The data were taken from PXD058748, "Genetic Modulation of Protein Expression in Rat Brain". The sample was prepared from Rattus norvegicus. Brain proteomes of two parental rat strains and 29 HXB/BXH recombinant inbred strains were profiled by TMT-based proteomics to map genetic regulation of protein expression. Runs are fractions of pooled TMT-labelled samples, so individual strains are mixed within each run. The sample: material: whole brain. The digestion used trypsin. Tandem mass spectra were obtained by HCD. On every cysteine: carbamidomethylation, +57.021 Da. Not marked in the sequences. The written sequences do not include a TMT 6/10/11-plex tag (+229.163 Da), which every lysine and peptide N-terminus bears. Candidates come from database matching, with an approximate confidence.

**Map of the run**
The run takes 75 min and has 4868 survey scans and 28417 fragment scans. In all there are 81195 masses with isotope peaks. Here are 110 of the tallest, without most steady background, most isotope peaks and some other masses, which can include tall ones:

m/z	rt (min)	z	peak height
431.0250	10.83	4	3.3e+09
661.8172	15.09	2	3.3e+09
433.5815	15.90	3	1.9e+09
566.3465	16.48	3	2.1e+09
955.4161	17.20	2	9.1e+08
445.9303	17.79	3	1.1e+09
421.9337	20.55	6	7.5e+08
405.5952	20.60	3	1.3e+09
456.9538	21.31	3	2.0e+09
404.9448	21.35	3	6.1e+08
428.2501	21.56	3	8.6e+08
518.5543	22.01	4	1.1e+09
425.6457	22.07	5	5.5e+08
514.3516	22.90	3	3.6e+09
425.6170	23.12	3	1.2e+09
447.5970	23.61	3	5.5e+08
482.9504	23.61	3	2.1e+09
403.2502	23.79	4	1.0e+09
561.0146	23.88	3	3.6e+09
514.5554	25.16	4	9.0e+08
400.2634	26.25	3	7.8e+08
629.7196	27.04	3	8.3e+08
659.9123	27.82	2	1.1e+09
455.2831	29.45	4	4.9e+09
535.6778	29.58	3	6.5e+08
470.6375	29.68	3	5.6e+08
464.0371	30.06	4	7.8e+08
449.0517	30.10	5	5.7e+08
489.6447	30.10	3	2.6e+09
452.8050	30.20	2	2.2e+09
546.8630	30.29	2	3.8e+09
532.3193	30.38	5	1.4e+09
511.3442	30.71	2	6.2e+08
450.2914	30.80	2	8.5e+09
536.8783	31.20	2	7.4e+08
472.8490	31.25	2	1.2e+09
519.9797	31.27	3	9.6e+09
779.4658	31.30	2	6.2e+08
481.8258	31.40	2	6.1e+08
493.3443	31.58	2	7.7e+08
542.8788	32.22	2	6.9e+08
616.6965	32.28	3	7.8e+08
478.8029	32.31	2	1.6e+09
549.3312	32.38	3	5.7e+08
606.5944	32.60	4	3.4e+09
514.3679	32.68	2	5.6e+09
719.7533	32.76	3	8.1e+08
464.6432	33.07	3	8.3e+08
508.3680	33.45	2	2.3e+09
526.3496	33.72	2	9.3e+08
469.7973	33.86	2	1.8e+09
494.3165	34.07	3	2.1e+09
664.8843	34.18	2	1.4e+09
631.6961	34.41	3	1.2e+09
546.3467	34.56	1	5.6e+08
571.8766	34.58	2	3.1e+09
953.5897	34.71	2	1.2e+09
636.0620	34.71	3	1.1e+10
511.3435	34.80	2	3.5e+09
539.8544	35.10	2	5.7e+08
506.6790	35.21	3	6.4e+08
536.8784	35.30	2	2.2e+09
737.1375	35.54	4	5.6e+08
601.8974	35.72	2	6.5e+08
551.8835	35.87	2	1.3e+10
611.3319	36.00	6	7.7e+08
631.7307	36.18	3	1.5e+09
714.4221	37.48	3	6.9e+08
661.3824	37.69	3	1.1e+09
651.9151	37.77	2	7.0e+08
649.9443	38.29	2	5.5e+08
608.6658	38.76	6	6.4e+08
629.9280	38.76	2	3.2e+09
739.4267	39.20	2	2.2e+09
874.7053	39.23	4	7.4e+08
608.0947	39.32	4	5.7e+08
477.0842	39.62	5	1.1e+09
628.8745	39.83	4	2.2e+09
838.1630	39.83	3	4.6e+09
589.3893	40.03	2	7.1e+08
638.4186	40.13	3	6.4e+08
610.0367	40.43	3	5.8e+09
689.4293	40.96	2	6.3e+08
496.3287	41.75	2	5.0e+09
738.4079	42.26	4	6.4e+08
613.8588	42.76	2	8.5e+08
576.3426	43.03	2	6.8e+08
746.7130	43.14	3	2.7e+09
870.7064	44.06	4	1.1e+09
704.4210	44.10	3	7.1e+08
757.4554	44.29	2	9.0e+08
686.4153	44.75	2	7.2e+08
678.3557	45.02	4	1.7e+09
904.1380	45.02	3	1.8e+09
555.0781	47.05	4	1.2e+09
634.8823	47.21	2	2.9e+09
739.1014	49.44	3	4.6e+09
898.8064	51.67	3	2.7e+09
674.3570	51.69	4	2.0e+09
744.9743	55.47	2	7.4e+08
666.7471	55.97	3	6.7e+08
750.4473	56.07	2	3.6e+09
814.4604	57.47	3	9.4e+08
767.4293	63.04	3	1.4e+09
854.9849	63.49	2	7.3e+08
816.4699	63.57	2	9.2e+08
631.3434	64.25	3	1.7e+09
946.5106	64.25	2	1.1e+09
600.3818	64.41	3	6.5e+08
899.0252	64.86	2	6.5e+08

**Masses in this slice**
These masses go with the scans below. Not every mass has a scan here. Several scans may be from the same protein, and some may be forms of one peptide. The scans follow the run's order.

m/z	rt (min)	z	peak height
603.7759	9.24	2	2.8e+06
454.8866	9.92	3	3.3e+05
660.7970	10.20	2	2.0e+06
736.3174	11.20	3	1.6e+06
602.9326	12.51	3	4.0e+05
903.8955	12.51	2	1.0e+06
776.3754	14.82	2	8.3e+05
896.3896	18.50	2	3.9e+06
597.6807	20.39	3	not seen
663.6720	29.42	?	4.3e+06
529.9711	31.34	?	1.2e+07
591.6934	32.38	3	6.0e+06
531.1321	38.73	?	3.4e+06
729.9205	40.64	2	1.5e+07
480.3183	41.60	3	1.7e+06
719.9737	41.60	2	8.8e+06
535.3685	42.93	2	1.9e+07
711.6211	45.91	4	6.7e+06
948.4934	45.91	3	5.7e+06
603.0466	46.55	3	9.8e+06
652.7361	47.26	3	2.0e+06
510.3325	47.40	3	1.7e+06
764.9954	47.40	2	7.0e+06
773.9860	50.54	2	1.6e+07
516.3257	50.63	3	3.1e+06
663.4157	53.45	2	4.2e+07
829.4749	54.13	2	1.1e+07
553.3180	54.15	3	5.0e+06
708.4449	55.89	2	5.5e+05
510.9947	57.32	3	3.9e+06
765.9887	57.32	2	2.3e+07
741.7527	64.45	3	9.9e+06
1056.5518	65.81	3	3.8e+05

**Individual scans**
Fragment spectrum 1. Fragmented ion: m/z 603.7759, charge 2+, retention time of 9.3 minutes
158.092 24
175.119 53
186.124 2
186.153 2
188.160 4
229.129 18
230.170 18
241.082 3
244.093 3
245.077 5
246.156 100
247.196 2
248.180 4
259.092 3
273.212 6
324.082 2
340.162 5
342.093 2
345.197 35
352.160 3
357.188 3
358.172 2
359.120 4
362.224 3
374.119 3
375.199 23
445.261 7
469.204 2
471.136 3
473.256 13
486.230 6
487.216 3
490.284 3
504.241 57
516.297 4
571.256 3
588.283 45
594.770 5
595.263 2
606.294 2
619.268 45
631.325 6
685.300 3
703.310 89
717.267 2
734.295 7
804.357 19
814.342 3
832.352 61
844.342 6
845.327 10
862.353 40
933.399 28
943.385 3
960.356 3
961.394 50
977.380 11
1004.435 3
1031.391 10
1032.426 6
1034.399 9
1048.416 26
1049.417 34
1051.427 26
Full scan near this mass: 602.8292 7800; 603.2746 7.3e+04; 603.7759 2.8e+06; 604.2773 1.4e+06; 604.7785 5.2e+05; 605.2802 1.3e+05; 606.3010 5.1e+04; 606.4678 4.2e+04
ID: DQDDEEAR (high)
Protein: Sodium/calcium exchanger 1 (Slc8a1, Q01728)
Annotation: y1-NH3 at 158.092, y1 at 175.119, y2-NH3 at 229.129, whole tag at 230.170, internal EE-H2O at 241.082, internal QD at 244.093, internal DE at 245.077, y2 at 246.156, internal EE at 259.092, b1 at 345.197, y3-H2O at 357.188, y3-NH3 at 358.172, internal QDD at 359.120, internal DEE at 374.119, y3 at 375.199, a2 at 445.261, b2 at 473.256, y4-H2O at 486.230, y4-NH3 at 487.216, y4 at 504.241, b3-NH3 at 571.256, b3 at 588.283, p-H2O++ at 594.770, p-NH3++ at 595.263, y5 at 619.268, b4-H2O at 685.300, b4 at 703.310, y6-NH3 at 717.267, y6 at 734.295, a5 at 804.357, b5-H2O at 814.342, b5 at 832.352, y7-H2O at 844.342, y7-NH3 at 845.327, y7 at 862.353, a6 at 933.399, b6-H2O at 943.385, b6 at 961.394, a7 at 1004.435, b7 at 1032.426

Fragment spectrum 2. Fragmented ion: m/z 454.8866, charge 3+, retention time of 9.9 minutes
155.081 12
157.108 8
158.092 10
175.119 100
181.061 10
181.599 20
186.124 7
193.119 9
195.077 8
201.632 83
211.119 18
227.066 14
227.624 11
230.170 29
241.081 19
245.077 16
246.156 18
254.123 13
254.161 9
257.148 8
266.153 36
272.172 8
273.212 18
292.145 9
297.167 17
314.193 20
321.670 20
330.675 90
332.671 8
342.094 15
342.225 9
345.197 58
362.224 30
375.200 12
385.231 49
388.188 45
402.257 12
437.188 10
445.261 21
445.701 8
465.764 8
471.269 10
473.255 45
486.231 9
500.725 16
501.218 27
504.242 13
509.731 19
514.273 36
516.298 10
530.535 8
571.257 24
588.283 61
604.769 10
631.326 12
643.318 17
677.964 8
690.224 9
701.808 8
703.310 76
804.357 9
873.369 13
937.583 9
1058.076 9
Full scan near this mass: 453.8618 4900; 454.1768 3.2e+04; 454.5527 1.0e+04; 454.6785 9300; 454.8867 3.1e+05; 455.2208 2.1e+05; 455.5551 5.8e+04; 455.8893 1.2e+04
Relative to scan 1, the neutral mass is about 156.10 Da heavier. Shared peaks include that scan's b1, b2, b3, b4 and y1. Moved by the same mass: that scan's y2 to 402.257 (y3 here).
ID: DQDDEEARR (high)
Protein: Sodium/calcium exchanger 1 (Slc8a1, Q01728)
Annotation: y1-H2O at 157.108, y1-NH3 at 158.092, y1 at 175.119, y3-NH3++ at 193.119, y3++ at 201.632, internal DE-H2O at 227.066, whole tag at 230.170, internal DE at 245.077, y4-H2O++ at 257.148, y4++ at 266.153, y2-NH3 at 314.193, y5-H2O++ at 321.670, y5++ at 330.675, b1 at 345.197, y3-NH3 at 385.231, y6++ at 388.188, y3 at 402.257, y7-NH3++ at 437.188, a2 at 445.261, y7++ at 445.701, b2 at 473.255, internal EEAR at 486.231, y8-H2O++ at 500.725, y8-NH3++ at 501.218, y8++ at 509.731, y4-NH3 at 514.273, b3-NH3 at 571.257, b3 at 588.283, y5-NH3 at 643.318, b4 at 703.310, y7-NH3 at 873.369

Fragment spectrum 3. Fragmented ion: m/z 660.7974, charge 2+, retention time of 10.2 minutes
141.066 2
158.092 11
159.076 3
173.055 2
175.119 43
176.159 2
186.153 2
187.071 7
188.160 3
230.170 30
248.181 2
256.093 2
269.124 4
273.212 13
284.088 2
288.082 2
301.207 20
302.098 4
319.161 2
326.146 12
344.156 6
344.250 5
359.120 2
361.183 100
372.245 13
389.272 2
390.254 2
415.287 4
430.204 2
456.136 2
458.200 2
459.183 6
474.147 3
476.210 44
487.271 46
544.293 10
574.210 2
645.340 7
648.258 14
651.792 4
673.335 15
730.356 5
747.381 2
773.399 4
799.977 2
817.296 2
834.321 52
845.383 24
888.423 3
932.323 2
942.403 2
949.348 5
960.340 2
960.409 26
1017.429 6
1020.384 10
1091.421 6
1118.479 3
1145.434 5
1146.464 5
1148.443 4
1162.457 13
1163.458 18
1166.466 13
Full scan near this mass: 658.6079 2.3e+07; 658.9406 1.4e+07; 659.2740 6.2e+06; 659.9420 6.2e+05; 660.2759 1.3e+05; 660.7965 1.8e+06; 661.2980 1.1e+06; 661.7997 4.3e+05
ID: AADGEGDDGER (high)
Protein: Voltage-dependent P/Q-type calcium channel subunit alpha-1A (Cacna1a, P54282)
Annotation: y1-NH3 at 158.092, internal AD-CO at 159.076, internal DG at 173.055, y1 at 175.119, internal AD at 187.071, whole tag at 230.170, a1 at 273.212, internal DGE-H2O at 284.088, internal GDD at 288.082, b1 at 301.207, internal DGE at 302.098, y3-NH3 at 344.156, a2 at 344.250, internal DGEG at 359.120, y3 at 361.183, b2 at 372.245, y4-H2O at 458.200, y4-NH3 at 459.183, y4 at 476.210, b3 at 487.271, b4 at 544.293, y5-NH3 at 574.210, a5 at 645.340, y6 at 648.258, p-H2O++ at 651.792, b5 at 673.335, b6 at 730.356, y8-NH3 at 817.296, y8 at 834.321, b7 at 845.383, y9-NH3 at 932.323, b8-H2O at 942.403, y9 at 949.348, b8 at 960.409, b9 at 1017.429, y10 at 1020.384, a10 at 1118.479, b10 at 1146.464

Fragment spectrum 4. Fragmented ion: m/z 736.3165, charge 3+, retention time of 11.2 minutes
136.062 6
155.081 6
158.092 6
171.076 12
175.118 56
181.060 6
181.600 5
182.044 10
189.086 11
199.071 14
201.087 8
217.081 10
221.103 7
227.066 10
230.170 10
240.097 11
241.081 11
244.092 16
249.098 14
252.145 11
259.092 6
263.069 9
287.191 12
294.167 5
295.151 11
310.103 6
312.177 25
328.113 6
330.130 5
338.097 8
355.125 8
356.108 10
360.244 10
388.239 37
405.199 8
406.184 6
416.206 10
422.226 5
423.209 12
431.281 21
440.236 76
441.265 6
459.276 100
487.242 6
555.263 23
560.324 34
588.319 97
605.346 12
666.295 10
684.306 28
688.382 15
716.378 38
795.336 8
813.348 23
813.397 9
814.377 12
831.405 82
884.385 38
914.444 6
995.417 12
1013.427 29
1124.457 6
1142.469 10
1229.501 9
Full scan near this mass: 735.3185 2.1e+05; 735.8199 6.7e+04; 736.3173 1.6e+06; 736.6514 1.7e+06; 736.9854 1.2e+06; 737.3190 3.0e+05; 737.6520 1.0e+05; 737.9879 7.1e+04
ID: GTAEQDM(+15.99)SEEAEEDQHR (high)
Protein: Erythrocyte membrane protein band 4.1-like 2 (Epb41l2, A0A0G2K162)
Annotation: y1-NH3 at 158.092, y1 at 175.118, internal SE-CO at 189.086, internal SE-H2O at 199.071, internal AE at 201.087, internal SE at 217.081, whole tag at 230.170, internal EE-H2O at 241.081, internal QD at 244.092, internal EE at 259.092, internal DM(+15.99) at 263.069, b1 at 287.191, y2-H2O at 294.167, y2-NH3 at 295.151, y2 at 312.177, internal EEA at 330.130, a2 at 360.244, b2 at 388.239, y3-H2O at 422.226, y3-NH3 at 423.209, a3 at 431.281, y3 at 440.236, b3-H2O at 441.265, b3 at 459.276, y4 at 555.263, a4 at 560.324, b4 at 588.319, y5-H2O at 666.295, y5 at 684.306, a5 at 688.382, b5 at 716.378, y6-H2O at 795.336, y6 at 813.348, b6-H2O at 813.397, b6-NH3 at 814.377, b6 at 831.405, y7 at 884.385, b7-CH4SO at 914.444, y8-H2O at 995.417, y8 at 1013.427, y9-H2O at 1124.457, y9 at 1142.469, y10 at 1229.501

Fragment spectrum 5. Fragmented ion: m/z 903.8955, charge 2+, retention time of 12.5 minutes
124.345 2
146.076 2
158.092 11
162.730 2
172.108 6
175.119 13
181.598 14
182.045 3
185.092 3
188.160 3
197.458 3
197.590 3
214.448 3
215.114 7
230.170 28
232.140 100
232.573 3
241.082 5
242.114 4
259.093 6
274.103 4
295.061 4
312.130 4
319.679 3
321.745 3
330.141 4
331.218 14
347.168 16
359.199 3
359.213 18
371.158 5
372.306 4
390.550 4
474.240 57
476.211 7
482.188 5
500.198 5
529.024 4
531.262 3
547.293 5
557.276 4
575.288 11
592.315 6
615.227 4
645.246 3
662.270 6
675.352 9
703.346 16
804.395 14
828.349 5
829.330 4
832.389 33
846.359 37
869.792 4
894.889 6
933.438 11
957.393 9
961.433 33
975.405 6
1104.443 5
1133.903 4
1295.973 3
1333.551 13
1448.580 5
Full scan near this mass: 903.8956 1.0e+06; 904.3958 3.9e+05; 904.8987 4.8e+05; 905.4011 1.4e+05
ID: EDTQEEPSGEEDGR (high)
Protein: Nuclear protein MDM1 (Mdm1, Q5PQN4)
Annotation: y1-NH3 at 158.092, y1 at 175.119, internal PS at 185.092, y2-NH3 at 215.114, whole tag at 230.170, y2 at 232.140, internal EE-H2O at 241.082, internal PSG at 242.114, internal EE at 259.093, internal SGE at 274.103, y3-NH3 at 330.141, a1 at 331.218, y3 at 347.168, b1 at 359.213, internal EPSG at 371.158, b2 at 474.240, y4 at 476.211, internal PSGEE at 500.198, a3 at 547.293, b3-H2O at 557.276, b3 at 575.288, internal PSGEED at 615.227, y6-NH3 at 645.246, y6 at 662.270, a4 at 675.352, b4 at 703.346, a5 at 804.395, y8-H2O at 828.349, y8-NH3 at 829.330, b5 at 832.389, y8 at 846.359, p-H2O++ at 894.889, a6 at 933.438, y9-H2O at 957.393, b6 at 961.433, y9 at 975.405, y10 at 1104.443, y12 at 1333.551, y13 at 1448.580

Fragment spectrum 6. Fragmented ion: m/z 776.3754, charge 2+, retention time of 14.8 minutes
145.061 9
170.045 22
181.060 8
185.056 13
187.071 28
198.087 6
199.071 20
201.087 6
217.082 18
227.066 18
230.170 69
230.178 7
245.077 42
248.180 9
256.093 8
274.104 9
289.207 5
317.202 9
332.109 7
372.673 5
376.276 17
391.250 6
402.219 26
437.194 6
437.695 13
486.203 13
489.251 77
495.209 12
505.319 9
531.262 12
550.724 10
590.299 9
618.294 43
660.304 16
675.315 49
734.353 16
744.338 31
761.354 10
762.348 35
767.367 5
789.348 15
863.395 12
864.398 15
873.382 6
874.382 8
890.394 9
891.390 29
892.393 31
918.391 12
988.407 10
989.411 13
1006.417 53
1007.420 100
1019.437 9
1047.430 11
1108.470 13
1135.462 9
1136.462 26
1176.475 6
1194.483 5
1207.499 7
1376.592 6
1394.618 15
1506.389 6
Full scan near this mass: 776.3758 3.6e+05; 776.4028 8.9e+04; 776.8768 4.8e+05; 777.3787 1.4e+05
ID: GDEEEEEEK (fairly high)
Protein: Calnexin (Canx, P35565)
Annotation: whole tag at 230.170, y1 at 376.276, b2 at 402.219, y2 at 505.319, b3 at 531.262, b4 at 660.304, a5 at 761.354, p-H2O++ at 767.367, b5 at 789.348, a6 at 890.394, b6 at 918.391, a7 at 1019.437, b7 at 1047.430, b8 at 1176.475

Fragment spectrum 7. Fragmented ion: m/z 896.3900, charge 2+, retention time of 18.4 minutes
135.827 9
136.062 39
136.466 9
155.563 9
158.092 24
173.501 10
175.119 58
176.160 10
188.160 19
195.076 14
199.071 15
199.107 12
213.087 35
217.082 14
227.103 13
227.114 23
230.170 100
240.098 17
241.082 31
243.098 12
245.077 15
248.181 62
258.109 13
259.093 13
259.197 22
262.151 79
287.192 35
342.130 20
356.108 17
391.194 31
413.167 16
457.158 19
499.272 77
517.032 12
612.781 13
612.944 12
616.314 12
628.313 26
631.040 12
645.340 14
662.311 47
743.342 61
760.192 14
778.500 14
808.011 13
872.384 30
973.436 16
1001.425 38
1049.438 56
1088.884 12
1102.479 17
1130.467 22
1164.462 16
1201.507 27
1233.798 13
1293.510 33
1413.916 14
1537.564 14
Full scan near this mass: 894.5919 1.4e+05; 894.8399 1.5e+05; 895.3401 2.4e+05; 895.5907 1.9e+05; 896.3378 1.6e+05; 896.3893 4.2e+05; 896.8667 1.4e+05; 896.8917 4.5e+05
ID: GPDEDEEEAAEESR (high)
Protein: InaF motif containing 2 (Inafm2, A0ABK0M0V1)
Annotation: y1-NH3 at 158.092, y1 at 175.119, internal ES-H2O at 199.071, internal PD at 213.087, internal ES at 217.082, whole tag at 230.170, internal EE-H2O at 241.082, internal DE at 245.077, internal EE at 259.093, a1 at 259.197, y2 at 262.151, b1 at 287.192, internal PDE at 342.130, y3 at 391.194, internal PDED at 457.158, b3 at 499.272, b4 at 628.313, y6 at 662.311, b5 at 743.342, b6 at 872.384, a7 at 973.436, b7 at 1001.425, y9 at 1049.438, a8 at 1102.479, b8 at 1130.467, y10 at 1164.462, b9 at 1201.507, y11 at 1293.510

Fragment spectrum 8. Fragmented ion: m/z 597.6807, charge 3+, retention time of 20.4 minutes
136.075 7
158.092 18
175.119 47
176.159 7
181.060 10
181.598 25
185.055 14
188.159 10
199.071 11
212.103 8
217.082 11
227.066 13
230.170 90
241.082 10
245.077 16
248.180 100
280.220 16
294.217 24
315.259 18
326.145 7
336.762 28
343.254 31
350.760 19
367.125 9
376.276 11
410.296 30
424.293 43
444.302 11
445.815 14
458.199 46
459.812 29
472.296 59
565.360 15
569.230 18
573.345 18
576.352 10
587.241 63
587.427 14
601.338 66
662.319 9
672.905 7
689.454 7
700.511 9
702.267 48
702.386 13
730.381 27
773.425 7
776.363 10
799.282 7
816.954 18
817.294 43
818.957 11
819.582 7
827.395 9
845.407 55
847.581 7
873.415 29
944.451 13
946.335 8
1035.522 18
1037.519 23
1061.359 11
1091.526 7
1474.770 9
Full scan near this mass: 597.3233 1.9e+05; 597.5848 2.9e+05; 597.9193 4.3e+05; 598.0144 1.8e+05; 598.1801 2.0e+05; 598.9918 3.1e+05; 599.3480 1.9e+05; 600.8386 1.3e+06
ID: KLFAPNSQSGQR (high)
Protein: Inositol polyphosphate 5-phosphatase OCRL (Ocrl, D3ZGS3)
Annotation: y1-NH3 at 158.092, y1 at 175.119, whole tag at 230.170, b1++ at 294.217, b2++ at 350.760, b3++ at 424.293, b4++ at 459.812, b6++ at 565.360, b1 at 587.427, y6 at 662.319, b8++ at 672.905, b2 at 700.511, y7 at 776.363, a3 at 819.582, b3 at 847.581, y8 at 873.415, y9 at 944.451, y10 at 1091.526

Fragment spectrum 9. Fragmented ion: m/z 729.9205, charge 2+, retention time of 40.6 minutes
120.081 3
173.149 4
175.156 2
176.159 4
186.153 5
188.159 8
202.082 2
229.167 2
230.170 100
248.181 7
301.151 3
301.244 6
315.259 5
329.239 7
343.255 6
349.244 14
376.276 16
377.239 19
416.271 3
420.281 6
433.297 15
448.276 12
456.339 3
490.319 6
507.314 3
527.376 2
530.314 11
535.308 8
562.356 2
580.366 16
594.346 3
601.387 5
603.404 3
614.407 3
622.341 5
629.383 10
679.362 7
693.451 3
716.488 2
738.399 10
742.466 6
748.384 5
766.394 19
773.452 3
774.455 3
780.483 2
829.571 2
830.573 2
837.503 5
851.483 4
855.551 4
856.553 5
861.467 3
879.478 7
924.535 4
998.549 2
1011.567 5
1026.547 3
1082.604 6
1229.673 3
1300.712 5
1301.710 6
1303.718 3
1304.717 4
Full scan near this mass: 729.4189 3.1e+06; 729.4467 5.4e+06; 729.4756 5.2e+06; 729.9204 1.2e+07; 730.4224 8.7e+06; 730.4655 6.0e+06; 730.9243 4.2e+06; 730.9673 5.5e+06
ID: FASSGSIFGK (high)
Protein: Teneurin transmembrane protein 4 (Tenm4, A0ABK0LJN5)
Annotation: Imm-F at 120.081, whole tag at 230.170, a1 at 349.244, y1 at 376.276, b1 at 377.239, y2-NH3 at 416.271, a2 at 420.281, y2 at 433.297, b2 at 448.276, a3 at 507.314, b3 at 535.308, y3-H2O at 562.356, y3 at 580.366, a4 at 594.346, b4 at 622.341, b5 at 679.362, y4 at 693.451, a6 at 738.399, b6-H2O at 748.384, b6 at 766.394, y5 at 780.483, y6 at 837.503, a7 at 851.483, b7-H2O at 861.467, b7 at 879.478, y7 at 924.535, a8 at 998.549, y8 at 1011.567, b8 at 1026.547, y9 at 1082.604

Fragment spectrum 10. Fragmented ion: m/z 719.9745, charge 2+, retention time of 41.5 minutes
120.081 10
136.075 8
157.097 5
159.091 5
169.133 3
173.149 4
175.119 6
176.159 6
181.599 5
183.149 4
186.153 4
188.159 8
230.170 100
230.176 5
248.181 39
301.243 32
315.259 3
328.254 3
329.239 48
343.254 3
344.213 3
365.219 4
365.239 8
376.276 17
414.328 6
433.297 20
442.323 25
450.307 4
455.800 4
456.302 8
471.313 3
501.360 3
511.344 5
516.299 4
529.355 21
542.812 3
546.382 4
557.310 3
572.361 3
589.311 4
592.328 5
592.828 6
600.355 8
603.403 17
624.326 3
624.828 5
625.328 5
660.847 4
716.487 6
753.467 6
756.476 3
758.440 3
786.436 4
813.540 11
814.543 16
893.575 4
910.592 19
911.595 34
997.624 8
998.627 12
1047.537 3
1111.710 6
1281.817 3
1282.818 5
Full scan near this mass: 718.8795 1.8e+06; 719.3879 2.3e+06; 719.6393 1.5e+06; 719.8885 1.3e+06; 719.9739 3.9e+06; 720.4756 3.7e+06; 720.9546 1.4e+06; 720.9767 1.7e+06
ID: VISPPLGLGK (high)
Protein: Voltage-dependent P/Q-type calcium channel subunit alpha-1A (Cacna1a, P54282)
Annotation: whole tag at 230.170, a1 at 301.243, b1 at 329.239, internal PPLG at 365.219, y1 at 376.276, a2 at 414.328, y2 at 433.297, b2 at 442.323, y7++ at 455.800, a3 at 501.360, b3-H2O at 511.344, b3 at 529.355, y3 at 546.382, y4 at 603.403, y5 at 716.487, y6 at 813.540, y7 at 910.592, y8 at 997.624

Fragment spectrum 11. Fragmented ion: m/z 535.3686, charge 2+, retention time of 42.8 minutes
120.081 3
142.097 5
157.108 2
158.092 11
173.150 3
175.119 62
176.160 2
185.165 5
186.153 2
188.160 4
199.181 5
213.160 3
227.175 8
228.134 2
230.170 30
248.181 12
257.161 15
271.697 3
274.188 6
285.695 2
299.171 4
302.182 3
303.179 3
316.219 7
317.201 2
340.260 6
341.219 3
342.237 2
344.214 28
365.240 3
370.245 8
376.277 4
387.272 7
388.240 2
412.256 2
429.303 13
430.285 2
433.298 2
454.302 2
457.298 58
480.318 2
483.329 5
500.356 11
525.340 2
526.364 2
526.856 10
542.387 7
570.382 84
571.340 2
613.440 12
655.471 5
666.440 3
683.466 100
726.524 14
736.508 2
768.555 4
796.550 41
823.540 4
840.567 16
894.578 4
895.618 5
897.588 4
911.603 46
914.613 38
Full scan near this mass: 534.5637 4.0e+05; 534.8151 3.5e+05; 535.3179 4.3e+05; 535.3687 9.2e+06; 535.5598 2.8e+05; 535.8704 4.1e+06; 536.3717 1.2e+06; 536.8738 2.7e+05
ID: NLILLVR (high)
Protein: Large ribosomal subunit protein mL46 (Mrpl46, Q5RK00)
Annotation: y1-H2O at 157.108, y1-NH3 at 158.092, y1 at 175.119, internal LV-CO at 185.165, internal LI-CO at 199.181, internal LV at 213.160, internal LI at 227.175, whole tag at 230.170, y2-NH3 at 257.161, y2 at 274.188, a1 at 316.219, internal LIL at 340.260, b1 at 344.214, y3-NH3 at 370.245, y3 at 387.272, a2 at 429.303, b2 at 457.298, y4-NH3 at 483.329, y4 at 500.356, p-H2O++ at 526.364, p-NH3++ at 526.856, a3 at 542.387, b3 at 570.382, y5 at 613.440, a4 at 655.471, b4-NH3 at 666.440, b4 at 683.466, y6 at 726.524, a5 at 768.555, b5 at 796.550, b6 at 895.618

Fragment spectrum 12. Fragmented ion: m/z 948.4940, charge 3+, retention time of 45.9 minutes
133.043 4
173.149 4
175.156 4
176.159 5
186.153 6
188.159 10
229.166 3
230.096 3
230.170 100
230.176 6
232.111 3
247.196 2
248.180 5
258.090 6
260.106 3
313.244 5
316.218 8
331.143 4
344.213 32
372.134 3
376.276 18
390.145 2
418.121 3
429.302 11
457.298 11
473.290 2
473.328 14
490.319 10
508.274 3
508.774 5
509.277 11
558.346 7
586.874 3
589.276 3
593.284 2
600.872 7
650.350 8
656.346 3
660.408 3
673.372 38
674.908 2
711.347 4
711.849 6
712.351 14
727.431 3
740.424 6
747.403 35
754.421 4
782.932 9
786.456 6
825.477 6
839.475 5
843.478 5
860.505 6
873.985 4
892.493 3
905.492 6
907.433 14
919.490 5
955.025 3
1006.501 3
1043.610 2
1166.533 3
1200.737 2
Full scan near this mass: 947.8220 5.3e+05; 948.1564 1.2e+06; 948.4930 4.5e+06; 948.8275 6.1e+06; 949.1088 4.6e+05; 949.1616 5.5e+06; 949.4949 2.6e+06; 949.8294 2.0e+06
ID: NLTDLGKFCGLCVCPCNK (high)
Protein: Synaptosomal-associated protein 25 (Snap25, P60881)
Annotation: Imm-C(cam) at 133.043, internal CP-CO at 230.096, whole tag at 230.170, internal CV-CO at 232.111, internal CP at 258.090, internal CV at 260.106, a1 at 316.218, internal CGL at 331.143, b1 at 344.213, internal PCN at 372.134, y1 at 376.276, internal CPC at 418.121, a2 at 429.302, b2 at 457.298, y2-NH3 at 473.290, y2 at 490.319, b3 at 558.346, b7++ at 600.872, y3 at 650.350, b4-NH3 at 656.346, b4 at 673.372, y4 at 747.403, b9++ at 754.421, b10++ at 782.932, b5 at 786.456, b11++ at 839.475, b6 at 843.478, y5 at 907.433, b12++ at 919.490, y6 at 1006.501, y7 at 1166.533, b7 at 1200.737

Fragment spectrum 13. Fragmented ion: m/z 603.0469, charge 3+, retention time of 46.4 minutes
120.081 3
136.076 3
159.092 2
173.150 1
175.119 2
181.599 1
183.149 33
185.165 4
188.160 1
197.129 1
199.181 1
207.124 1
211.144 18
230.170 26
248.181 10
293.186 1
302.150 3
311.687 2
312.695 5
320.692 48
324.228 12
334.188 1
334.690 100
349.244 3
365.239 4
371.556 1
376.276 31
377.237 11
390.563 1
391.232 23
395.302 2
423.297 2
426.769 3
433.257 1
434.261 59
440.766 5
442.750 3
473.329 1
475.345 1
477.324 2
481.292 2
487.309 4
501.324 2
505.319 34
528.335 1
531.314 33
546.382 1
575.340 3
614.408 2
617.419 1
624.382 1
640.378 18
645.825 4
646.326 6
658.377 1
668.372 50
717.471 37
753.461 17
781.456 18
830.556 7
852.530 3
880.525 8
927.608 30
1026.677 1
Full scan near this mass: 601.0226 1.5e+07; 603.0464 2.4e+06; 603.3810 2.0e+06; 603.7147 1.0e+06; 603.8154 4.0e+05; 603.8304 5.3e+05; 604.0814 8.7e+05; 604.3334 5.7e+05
ID: FGPHLVPILVEK (high)
Protein: Rho GTPase activating protein 25 (Arhgap25, A0A8I6A5M6)
Annotation: Imm-F at 120.081, internal PI-CO at 183.149, internal VP at 197.129, internal PI at 211.144, whole tag at 230.170, internal PIL at 324.228, b4++ at 334.690, a1 at 349.244, y1 at 376.276, b1 at 377.237, b5++ at 391.232, internal LVPI at 423.297, b2 at 434.261, b6++ at 440.766, y2-H2O at 487.309, y2 at 505.319, b3 at 531.314, a4 at 640.378, b4 at 668.372, y4 at 717.471, a5 at 753.461, b5 at 781.456, y5 at 830.556, a6 at 852.530, b6 at 880.525, y6 at 927.608, y7 at 1026.677

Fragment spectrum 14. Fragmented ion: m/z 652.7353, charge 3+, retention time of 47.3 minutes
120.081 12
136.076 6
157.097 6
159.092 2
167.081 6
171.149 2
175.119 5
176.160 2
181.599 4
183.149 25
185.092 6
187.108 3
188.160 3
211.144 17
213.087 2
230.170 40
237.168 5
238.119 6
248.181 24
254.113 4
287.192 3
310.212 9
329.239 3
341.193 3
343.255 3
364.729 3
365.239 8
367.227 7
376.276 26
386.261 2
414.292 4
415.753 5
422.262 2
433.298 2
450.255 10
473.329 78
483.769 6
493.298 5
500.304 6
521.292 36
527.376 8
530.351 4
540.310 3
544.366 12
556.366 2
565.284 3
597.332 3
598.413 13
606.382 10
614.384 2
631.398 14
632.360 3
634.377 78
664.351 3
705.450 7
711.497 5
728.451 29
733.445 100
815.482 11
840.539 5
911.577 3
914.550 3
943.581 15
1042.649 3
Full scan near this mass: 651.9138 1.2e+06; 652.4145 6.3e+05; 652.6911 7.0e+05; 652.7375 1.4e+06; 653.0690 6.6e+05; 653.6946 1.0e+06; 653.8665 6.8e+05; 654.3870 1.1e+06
ID: GYALVPIVVSPSAPK (high)
Protein: TATA element modulatory factor 1 (Tmf1, A0A0G2JZ48)
Annotation: Imm-Y at 136.076, internal SP-CO at 157.097, internal SP-H2O at 167.081, internal PI-CO at 183.149, internal SP at 185.092, internal VS at 187.108, internal PI at 211.144, whole tag at 230.170, y2++ at 237.168, b1 at 287.192, internal LVP at 310.212, y5++ at 364.729, y1 at 376.276, a2 at 422.262, b2 at 450.255, y2 at 473.329, a3 at 493.298, b3 at 521.292, y3 at 544.366, a4 at 606.382, y4 at 631.398, b4 at 634.377, a5 at 705.450, y5 at 728.451, b5 at 733.445, y6 at 815.482, y7 at 914.550, b7 at 943.581, b8 at 1042.649

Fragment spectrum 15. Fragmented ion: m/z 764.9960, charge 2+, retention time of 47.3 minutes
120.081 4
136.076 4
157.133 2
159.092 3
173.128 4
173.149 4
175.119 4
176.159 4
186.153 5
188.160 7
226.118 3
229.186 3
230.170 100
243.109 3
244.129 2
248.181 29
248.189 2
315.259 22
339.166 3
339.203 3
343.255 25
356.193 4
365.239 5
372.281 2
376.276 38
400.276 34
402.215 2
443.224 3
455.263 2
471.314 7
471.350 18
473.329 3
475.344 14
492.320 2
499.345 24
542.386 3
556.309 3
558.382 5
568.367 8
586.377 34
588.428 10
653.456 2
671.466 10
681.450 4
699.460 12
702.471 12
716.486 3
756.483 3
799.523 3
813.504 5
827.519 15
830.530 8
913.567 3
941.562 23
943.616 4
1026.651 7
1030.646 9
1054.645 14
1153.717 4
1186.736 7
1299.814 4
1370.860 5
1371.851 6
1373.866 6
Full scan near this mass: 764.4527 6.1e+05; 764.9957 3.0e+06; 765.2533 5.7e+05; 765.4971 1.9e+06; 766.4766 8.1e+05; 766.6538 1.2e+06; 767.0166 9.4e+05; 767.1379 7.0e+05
ID: LGVSIQNLVK (high)
Protein: P-type phospholipid transporter (Abca1, A0A8I5ZLK5)
Annotation: internal GVS-H2O at 226.118, whole tag at 230.170, internal QN at 243.109, internal GVS at 244.129, a1 at 315.259, b1 at 343.255, internal IQN at 356.193, a2 at 372.281, y1 at 376.276, b2 at 400.276, internal SIQN at 443.224, internal QNLV at 455.263, a3 at 471.350, y2 at 475.344, b3 at 499.345, a4 at 558.382, b4-H2O at 568.367, b4 at 586.377, y3 at 588.428, a5 at 671.466, b5-H2O at 681.450, b5 at 699.460, y4 at 702.471, p-NH3++ at 756.483, a6 at 799.523, y5-NH3 at 813.504, b6 at 827.519, y5 at 830.530, a7 at 913.567, b7 at 941.562, y6 at 943.616, a8 at 1026.651, y7 at 1030.646, b8 at 1054.645, b9 at 1153.717, y9 at 1186.736

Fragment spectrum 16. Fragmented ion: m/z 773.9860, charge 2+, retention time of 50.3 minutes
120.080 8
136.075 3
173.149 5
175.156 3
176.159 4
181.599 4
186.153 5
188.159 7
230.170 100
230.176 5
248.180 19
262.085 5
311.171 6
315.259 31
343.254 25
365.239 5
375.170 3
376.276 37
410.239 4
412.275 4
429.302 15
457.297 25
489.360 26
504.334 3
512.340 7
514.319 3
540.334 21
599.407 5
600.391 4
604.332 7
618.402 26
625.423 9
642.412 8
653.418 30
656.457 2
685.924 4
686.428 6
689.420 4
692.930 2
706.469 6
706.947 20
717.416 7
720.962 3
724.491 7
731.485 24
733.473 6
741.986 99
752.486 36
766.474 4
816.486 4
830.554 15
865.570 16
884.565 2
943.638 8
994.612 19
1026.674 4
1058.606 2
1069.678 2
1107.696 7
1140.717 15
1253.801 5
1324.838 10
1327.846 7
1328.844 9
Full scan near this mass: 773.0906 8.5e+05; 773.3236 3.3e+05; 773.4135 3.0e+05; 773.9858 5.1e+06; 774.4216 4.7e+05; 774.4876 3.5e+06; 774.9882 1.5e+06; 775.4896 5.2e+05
ID: INM(+15.99)LVIELK (high)
Protein: Cytoplasmic dynein 1 heavy chain 1 (Dync1h1, P38650)
Annotation: whole tag at 230.170, a1 at 315.259, b1 at 343.254, internal NM(+15.99)L at 375.170, y1 at 376.276, a2 at 429.302, b2 at 457.297, y2 at 489.360, b3-CH4SO at 540.334, y3-H2O at 600.391, b3 at 604.332, y3 at 618.402, b4-CH4SO at 653.418, a4 at 689.420, b4 at 717.416, y4 at 731.485, p-CH4SO++ at 741.986, b5-CH4SO at 752.486, b5 at 816.486, y5 at 830.554, b6-CH4SO at 865.570, y6 at 943.638, b7-CH4SO at 994.612, y7-CH4SO at 1026.674, b7 at 1058.606, b8-CH4SO at 1107.696, y8-CH4SO at 1140.717

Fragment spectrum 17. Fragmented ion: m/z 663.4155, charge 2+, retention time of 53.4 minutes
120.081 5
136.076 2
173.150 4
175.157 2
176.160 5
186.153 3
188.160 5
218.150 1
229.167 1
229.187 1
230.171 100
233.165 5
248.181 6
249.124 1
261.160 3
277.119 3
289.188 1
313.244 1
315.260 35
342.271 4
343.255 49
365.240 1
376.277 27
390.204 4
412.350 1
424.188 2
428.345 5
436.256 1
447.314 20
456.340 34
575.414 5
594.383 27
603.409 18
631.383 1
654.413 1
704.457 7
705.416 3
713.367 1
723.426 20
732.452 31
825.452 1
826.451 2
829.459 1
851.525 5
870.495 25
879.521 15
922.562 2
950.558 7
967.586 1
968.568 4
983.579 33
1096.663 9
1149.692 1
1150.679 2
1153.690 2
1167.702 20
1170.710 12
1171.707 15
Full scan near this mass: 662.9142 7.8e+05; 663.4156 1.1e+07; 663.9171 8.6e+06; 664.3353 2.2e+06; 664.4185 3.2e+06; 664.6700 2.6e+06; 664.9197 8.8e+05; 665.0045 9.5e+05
ID: ILFEFAK (high)
Protein: Adenylate cyclase type 9 (Adcy9, M0R5U4)
Annotation: Imm-F at 120.081, whole tag at 230.171, internal LF-CO at 233.165, internal FE-CO at 249.124, internal LF at 261.160, internal FE at 277.119, a1 at 315.260, b1 at 343.255, y1 at 376.277, internal LFE at 390.204, internal FEF at 424.188, a2 at 428.345, y2 at 447.314, b2 at 456.340, a3 at 575.414, y3 at 594.383, b3 at 603.409, p-H2O++ at 654.413, a4 at 704.457, y4-H2O at 705.416, y4 at 723.426, b4 at 732.452, a5 at 851.525, y5 at 870.495, b5 at 879.521, a6 at 922.562, b6 at 950.558, y6 at 983.579

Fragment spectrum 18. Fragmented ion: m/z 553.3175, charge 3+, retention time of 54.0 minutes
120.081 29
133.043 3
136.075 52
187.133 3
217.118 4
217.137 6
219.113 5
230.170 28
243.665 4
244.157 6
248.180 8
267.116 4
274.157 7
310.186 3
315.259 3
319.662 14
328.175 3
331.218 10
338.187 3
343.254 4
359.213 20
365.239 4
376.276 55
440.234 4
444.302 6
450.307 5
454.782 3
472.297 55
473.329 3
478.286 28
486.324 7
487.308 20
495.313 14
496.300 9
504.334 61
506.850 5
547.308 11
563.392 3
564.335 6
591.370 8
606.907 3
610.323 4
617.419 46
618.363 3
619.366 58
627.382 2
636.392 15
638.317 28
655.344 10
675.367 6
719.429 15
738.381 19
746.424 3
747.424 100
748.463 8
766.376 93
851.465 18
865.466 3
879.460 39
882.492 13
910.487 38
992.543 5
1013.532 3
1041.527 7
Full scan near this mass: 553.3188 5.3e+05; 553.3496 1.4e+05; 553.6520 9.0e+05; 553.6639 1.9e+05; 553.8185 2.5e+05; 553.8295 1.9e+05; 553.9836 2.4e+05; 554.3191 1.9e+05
ID: ELFQYMLQK (high)
Protein: Alpha-tubulin N-acetyltransferase 1 (Atat1, Q6MG11)
Annotation: Imm-F at 120.081, Imm-Y at 136.075, whole tag at 230.170, y2-NH3++ at 244.157, a1 at 331.218, b1 at 359.213, y1 at 376.276, a2 at 444.302, b2 at 472.297, y2-H2O at 486.324, y2-NH3 at 487.308, y2 at 504.334, a3 at 591.370, y3 at 617.419, b3 at 619.366, a4 at 719.429, b4 at 747.424, y4 at 748.463, a5 at 882.492, b5 at 910.487, a6 at 1013.532, b6 at 1041.527

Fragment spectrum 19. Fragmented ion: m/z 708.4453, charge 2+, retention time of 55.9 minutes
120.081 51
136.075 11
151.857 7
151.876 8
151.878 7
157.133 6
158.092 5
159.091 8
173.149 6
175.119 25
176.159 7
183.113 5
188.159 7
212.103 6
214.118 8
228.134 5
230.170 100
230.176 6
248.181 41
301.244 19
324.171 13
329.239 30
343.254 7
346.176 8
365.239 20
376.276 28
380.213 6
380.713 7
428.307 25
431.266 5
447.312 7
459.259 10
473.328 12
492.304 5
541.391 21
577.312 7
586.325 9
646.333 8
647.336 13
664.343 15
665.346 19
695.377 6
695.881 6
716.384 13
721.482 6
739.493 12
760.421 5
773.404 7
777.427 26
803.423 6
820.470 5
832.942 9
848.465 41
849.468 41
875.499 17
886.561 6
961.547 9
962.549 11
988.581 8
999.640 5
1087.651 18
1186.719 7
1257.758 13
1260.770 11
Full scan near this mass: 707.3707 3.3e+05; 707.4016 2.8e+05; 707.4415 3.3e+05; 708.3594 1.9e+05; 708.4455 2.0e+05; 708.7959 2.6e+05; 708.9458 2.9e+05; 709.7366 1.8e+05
ID: VVLPTFILER (high)
Protein: Oxysterol-binding protein (Osbpl9, A0A8I6ANM6)
Annotation: Imm-F at 120.081, y1-NH3 at 158.092, y1 at 175.119, whole tag at 230.170, a1 at 301.244, b1 at 329.239, internal PTF at 346.176, b2 at 428.307, internal LPTF at 459.259, b3 at 541.391, b5-H2O at 721.482, b5 at 739.493, y7 at 875.499, b6 at 886.561, y8 at 988.581, b7 at 999.640, y9 at 1087.651

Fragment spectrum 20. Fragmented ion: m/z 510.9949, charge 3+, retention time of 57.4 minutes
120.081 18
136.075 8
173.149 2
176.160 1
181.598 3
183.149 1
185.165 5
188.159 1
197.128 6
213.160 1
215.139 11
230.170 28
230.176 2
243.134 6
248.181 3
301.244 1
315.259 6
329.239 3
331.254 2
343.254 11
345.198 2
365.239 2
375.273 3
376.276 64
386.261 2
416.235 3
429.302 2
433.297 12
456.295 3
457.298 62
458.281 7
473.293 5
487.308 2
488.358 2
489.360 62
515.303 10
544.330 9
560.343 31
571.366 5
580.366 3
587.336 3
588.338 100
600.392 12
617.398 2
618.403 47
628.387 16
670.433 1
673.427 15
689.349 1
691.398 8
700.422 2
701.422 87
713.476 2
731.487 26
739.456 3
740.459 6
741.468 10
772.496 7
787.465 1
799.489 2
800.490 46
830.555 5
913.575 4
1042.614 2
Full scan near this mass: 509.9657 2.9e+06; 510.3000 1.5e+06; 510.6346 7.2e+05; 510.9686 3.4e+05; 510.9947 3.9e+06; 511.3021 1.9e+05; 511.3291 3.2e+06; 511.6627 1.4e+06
Against scan 16, this peptide measures about 15.99 Da lighter. Recurring here: that scan's b1, b2, y1, y2, y3, y4 and y5. Shifted by that mass: scan 16's b3 to 588.338, b4 to 701.422, b5 to 800.490, b7 to 1042.614.
ID: INMLVIELK (high)
Protein: Cytoplasmic dynein 1 heavy chain 1 (Dync1h1, P38650)
Annotation: internal LV-CO at 185.165, internal LV at 213.160, internal IE-CO at 215.139, whole tag at 230.170, internal IE at 243.134, a1 at 315.259, b1 at 343.254, y1 at 376.276, a2 at 429.302, b2 at 457.298, y2 at 489.360, a3 at 560.343, b3 at 588.338, y3-H2O at 600.392, y3 at 618.403, a4 at 673.427, b4 at 701.422, y4-H2O at 713.476, y4 at 731.487, a5 at 772.496, b5 at 800.490, y5 at 830.555, b6 at 913.575, b7 at 1042.614

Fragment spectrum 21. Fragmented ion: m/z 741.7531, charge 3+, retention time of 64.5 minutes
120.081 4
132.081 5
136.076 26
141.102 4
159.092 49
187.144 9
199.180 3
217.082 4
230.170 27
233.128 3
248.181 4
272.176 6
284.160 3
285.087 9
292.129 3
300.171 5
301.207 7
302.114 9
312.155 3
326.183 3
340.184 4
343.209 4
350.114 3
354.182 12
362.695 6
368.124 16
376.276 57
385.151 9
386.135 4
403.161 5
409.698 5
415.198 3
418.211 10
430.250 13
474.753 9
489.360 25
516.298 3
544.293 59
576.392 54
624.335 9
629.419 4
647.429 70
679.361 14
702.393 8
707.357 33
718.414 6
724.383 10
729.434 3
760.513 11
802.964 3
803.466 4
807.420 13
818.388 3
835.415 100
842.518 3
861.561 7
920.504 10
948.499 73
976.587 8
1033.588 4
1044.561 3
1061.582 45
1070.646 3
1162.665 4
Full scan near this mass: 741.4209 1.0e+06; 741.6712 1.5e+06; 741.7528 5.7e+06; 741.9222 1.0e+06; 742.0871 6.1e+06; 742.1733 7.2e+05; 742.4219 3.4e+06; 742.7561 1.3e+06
ID: AENYQLLWDTIASLK (high)
Protein: Discs, large homolog 2 (Drosophila), isoform CRA_a (Dlg2, A6I655)
Annotation: Imm-Y at 136.076, Imm-W at 159.092, internal DT at 217.082, whole tag at 230.170, internal LW-CO at 272.176, internal YQ at 292.129, internal LW at 300.171, b1 at 301.207, internal WD at 302.114, y1 at 376.276, internal WDT-H2O at 385.151, internal WDT at 403.161, internal LWD at 415.198, b2 at 430.250, y2 at 489.360, a3 at 516.298, b3 at 544.293, y3 at 576.392, y4-H2O at 629.419, y4 at 647.429, a4 at 679.361, b4 at 707.357, y5 at 760.513, a5 at 807.420, b5-NH3 at 818.388, b5 at 835.415, y6 at 861.561, a6 at 920.504, b6 at 948.499, y7 at 976.587, a7 at 1033.588, b7-NH3 at 1044.561, b7 at 1061.582, y8 at 1162.665

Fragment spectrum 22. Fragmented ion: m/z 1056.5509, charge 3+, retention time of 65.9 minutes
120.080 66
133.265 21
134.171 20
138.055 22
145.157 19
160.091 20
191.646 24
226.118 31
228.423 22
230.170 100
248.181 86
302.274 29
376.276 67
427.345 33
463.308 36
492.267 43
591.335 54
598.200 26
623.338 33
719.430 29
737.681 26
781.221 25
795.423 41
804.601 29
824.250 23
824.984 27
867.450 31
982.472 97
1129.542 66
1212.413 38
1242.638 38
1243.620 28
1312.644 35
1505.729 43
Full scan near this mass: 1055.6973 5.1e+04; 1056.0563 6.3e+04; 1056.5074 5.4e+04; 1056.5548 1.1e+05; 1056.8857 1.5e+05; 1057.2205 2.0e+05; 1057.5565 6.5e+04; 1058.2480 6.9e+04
ID: FDVFEDFISPTTAAQTLLFTACSK (fairly high)
Protein: Importin 7 (Predicted), isoform CRA_c (Ipo7, A6I801)
Annotation: Imm-F at 120.080, whole tag at 230.170, y1 at 376.276, y2 at 463.308, b2 at 492.267, b3 at 591.335, y3 at 623.338, y5 at 795.423, b5 at 867.450, b6 at 982.472, b7 at 1129.542

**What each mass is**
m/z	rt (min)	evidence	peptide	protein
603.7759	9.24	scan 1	DQDDEEAR	Slc8a1
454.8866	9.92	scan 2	DQDDEEARR	Slc8a1
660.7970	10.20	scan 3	AADGEGDDGER	Cacna1a
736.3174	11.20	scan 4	GTAEQDM(+15.99)SEEAEEDQHR	Epb41l2
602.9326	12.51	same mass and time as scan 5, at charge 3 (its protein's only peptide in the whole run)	EDTQEEPSGEEDGR	Mdm1 (rests on one peptide)
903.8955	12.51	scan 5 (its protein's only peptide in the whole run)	EDTQEEPSGEEDGR	Mdm1 (rests on one peptide)
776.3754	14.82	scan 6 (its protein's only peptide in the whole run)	GDEEEEEEK	Canx (rests on one peptide)
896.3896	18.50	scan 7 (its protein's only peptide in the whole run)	GPDEDEEEAAEESR	Inafm2 (rests on one peptide)
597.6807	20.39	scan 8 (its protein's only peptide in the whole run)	KLFAPNSQSGQR	Ocrl (rests on one peptide)
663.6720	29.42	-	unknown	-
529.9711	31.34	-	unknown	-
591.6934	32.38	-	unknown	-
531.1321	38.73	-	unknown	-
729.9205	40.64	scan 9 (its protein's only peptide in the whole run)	FASSGSIFGK	Tenm4 (rests on one peptide)
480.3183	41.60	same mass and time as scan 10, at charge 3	VISPPLGLGK	Cacna1a
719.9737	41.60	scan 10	VISPPLGLGK	Cacna1a
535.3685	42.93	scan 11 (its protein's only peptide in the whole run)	NLILLVR	Mrpl46 (rests on one peptide)
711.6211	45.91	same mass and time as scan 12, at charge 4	NLTDLGKFCGLCVCPCNK	Snap25
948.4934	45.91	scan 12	NLTDLGKFCGLCVCPCNK	Snap25
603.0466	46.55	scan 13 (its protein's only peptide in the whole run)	FGPHLVPILVEK	Arhgap25 (rests on one peptide)
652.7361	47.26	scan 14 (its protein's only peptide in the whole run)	GYALVPIVVSPSAPK	Tmf1 (rests on one peptide)
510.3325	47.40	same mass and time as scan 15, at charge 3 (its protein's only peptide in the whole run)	LGVSIQNLVK	Abca1 (rests on one peptide)
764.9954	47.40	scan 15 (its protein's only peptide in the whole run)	LGVSIQNLVK	Abca1 (rests on one peptide)
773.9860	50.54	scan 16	INM(+15.99)LVIELK	Dync1h1
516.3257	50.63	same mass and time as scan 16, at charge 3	INM(+15.99)LVIELK	Dync1h1
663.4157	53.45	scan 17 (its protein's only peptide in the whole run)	ILFEFAK	Adcy9 (rests on one peptide)
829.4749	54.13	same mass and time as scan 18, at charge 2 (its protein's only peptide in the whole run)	ELFQYMLQK	Atat1 (rests on one peptide)
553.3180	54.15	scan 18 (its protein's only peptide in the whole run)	ELFQYMLQK	Atat1 (rests on one peptide)
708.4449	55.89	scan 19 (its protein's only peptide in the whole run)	VVLPTFILER	Osbpl9 (rests on one peptide)
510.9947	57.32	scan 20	INMLVIELK	Dync1h1
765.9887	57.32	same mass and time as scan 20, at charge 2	INMLVIELK	Dync1h1
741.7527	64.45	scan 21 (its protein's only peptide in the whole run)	AENYQLLWDTIASLK	Dlg2 (rests on one peptide)
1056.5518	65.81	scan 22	FDVFEDFISPTTAAQTLLFTACSK	Ipo7

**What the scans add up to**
- Scans 1 and 2: 2 peptides of Sodium/calcium exchanger 1 (Slc8a1, Q01728). These scans cover residues 313-321 of its 971 residues.
- Scans 3 and 10: 2 peptides of Voltage-dependent P/Q-type calcium channel subunit alpha-1A (Cacna1a, P54282). These scans cover residues 956-966 and 1809-1818 of its 2212 residues.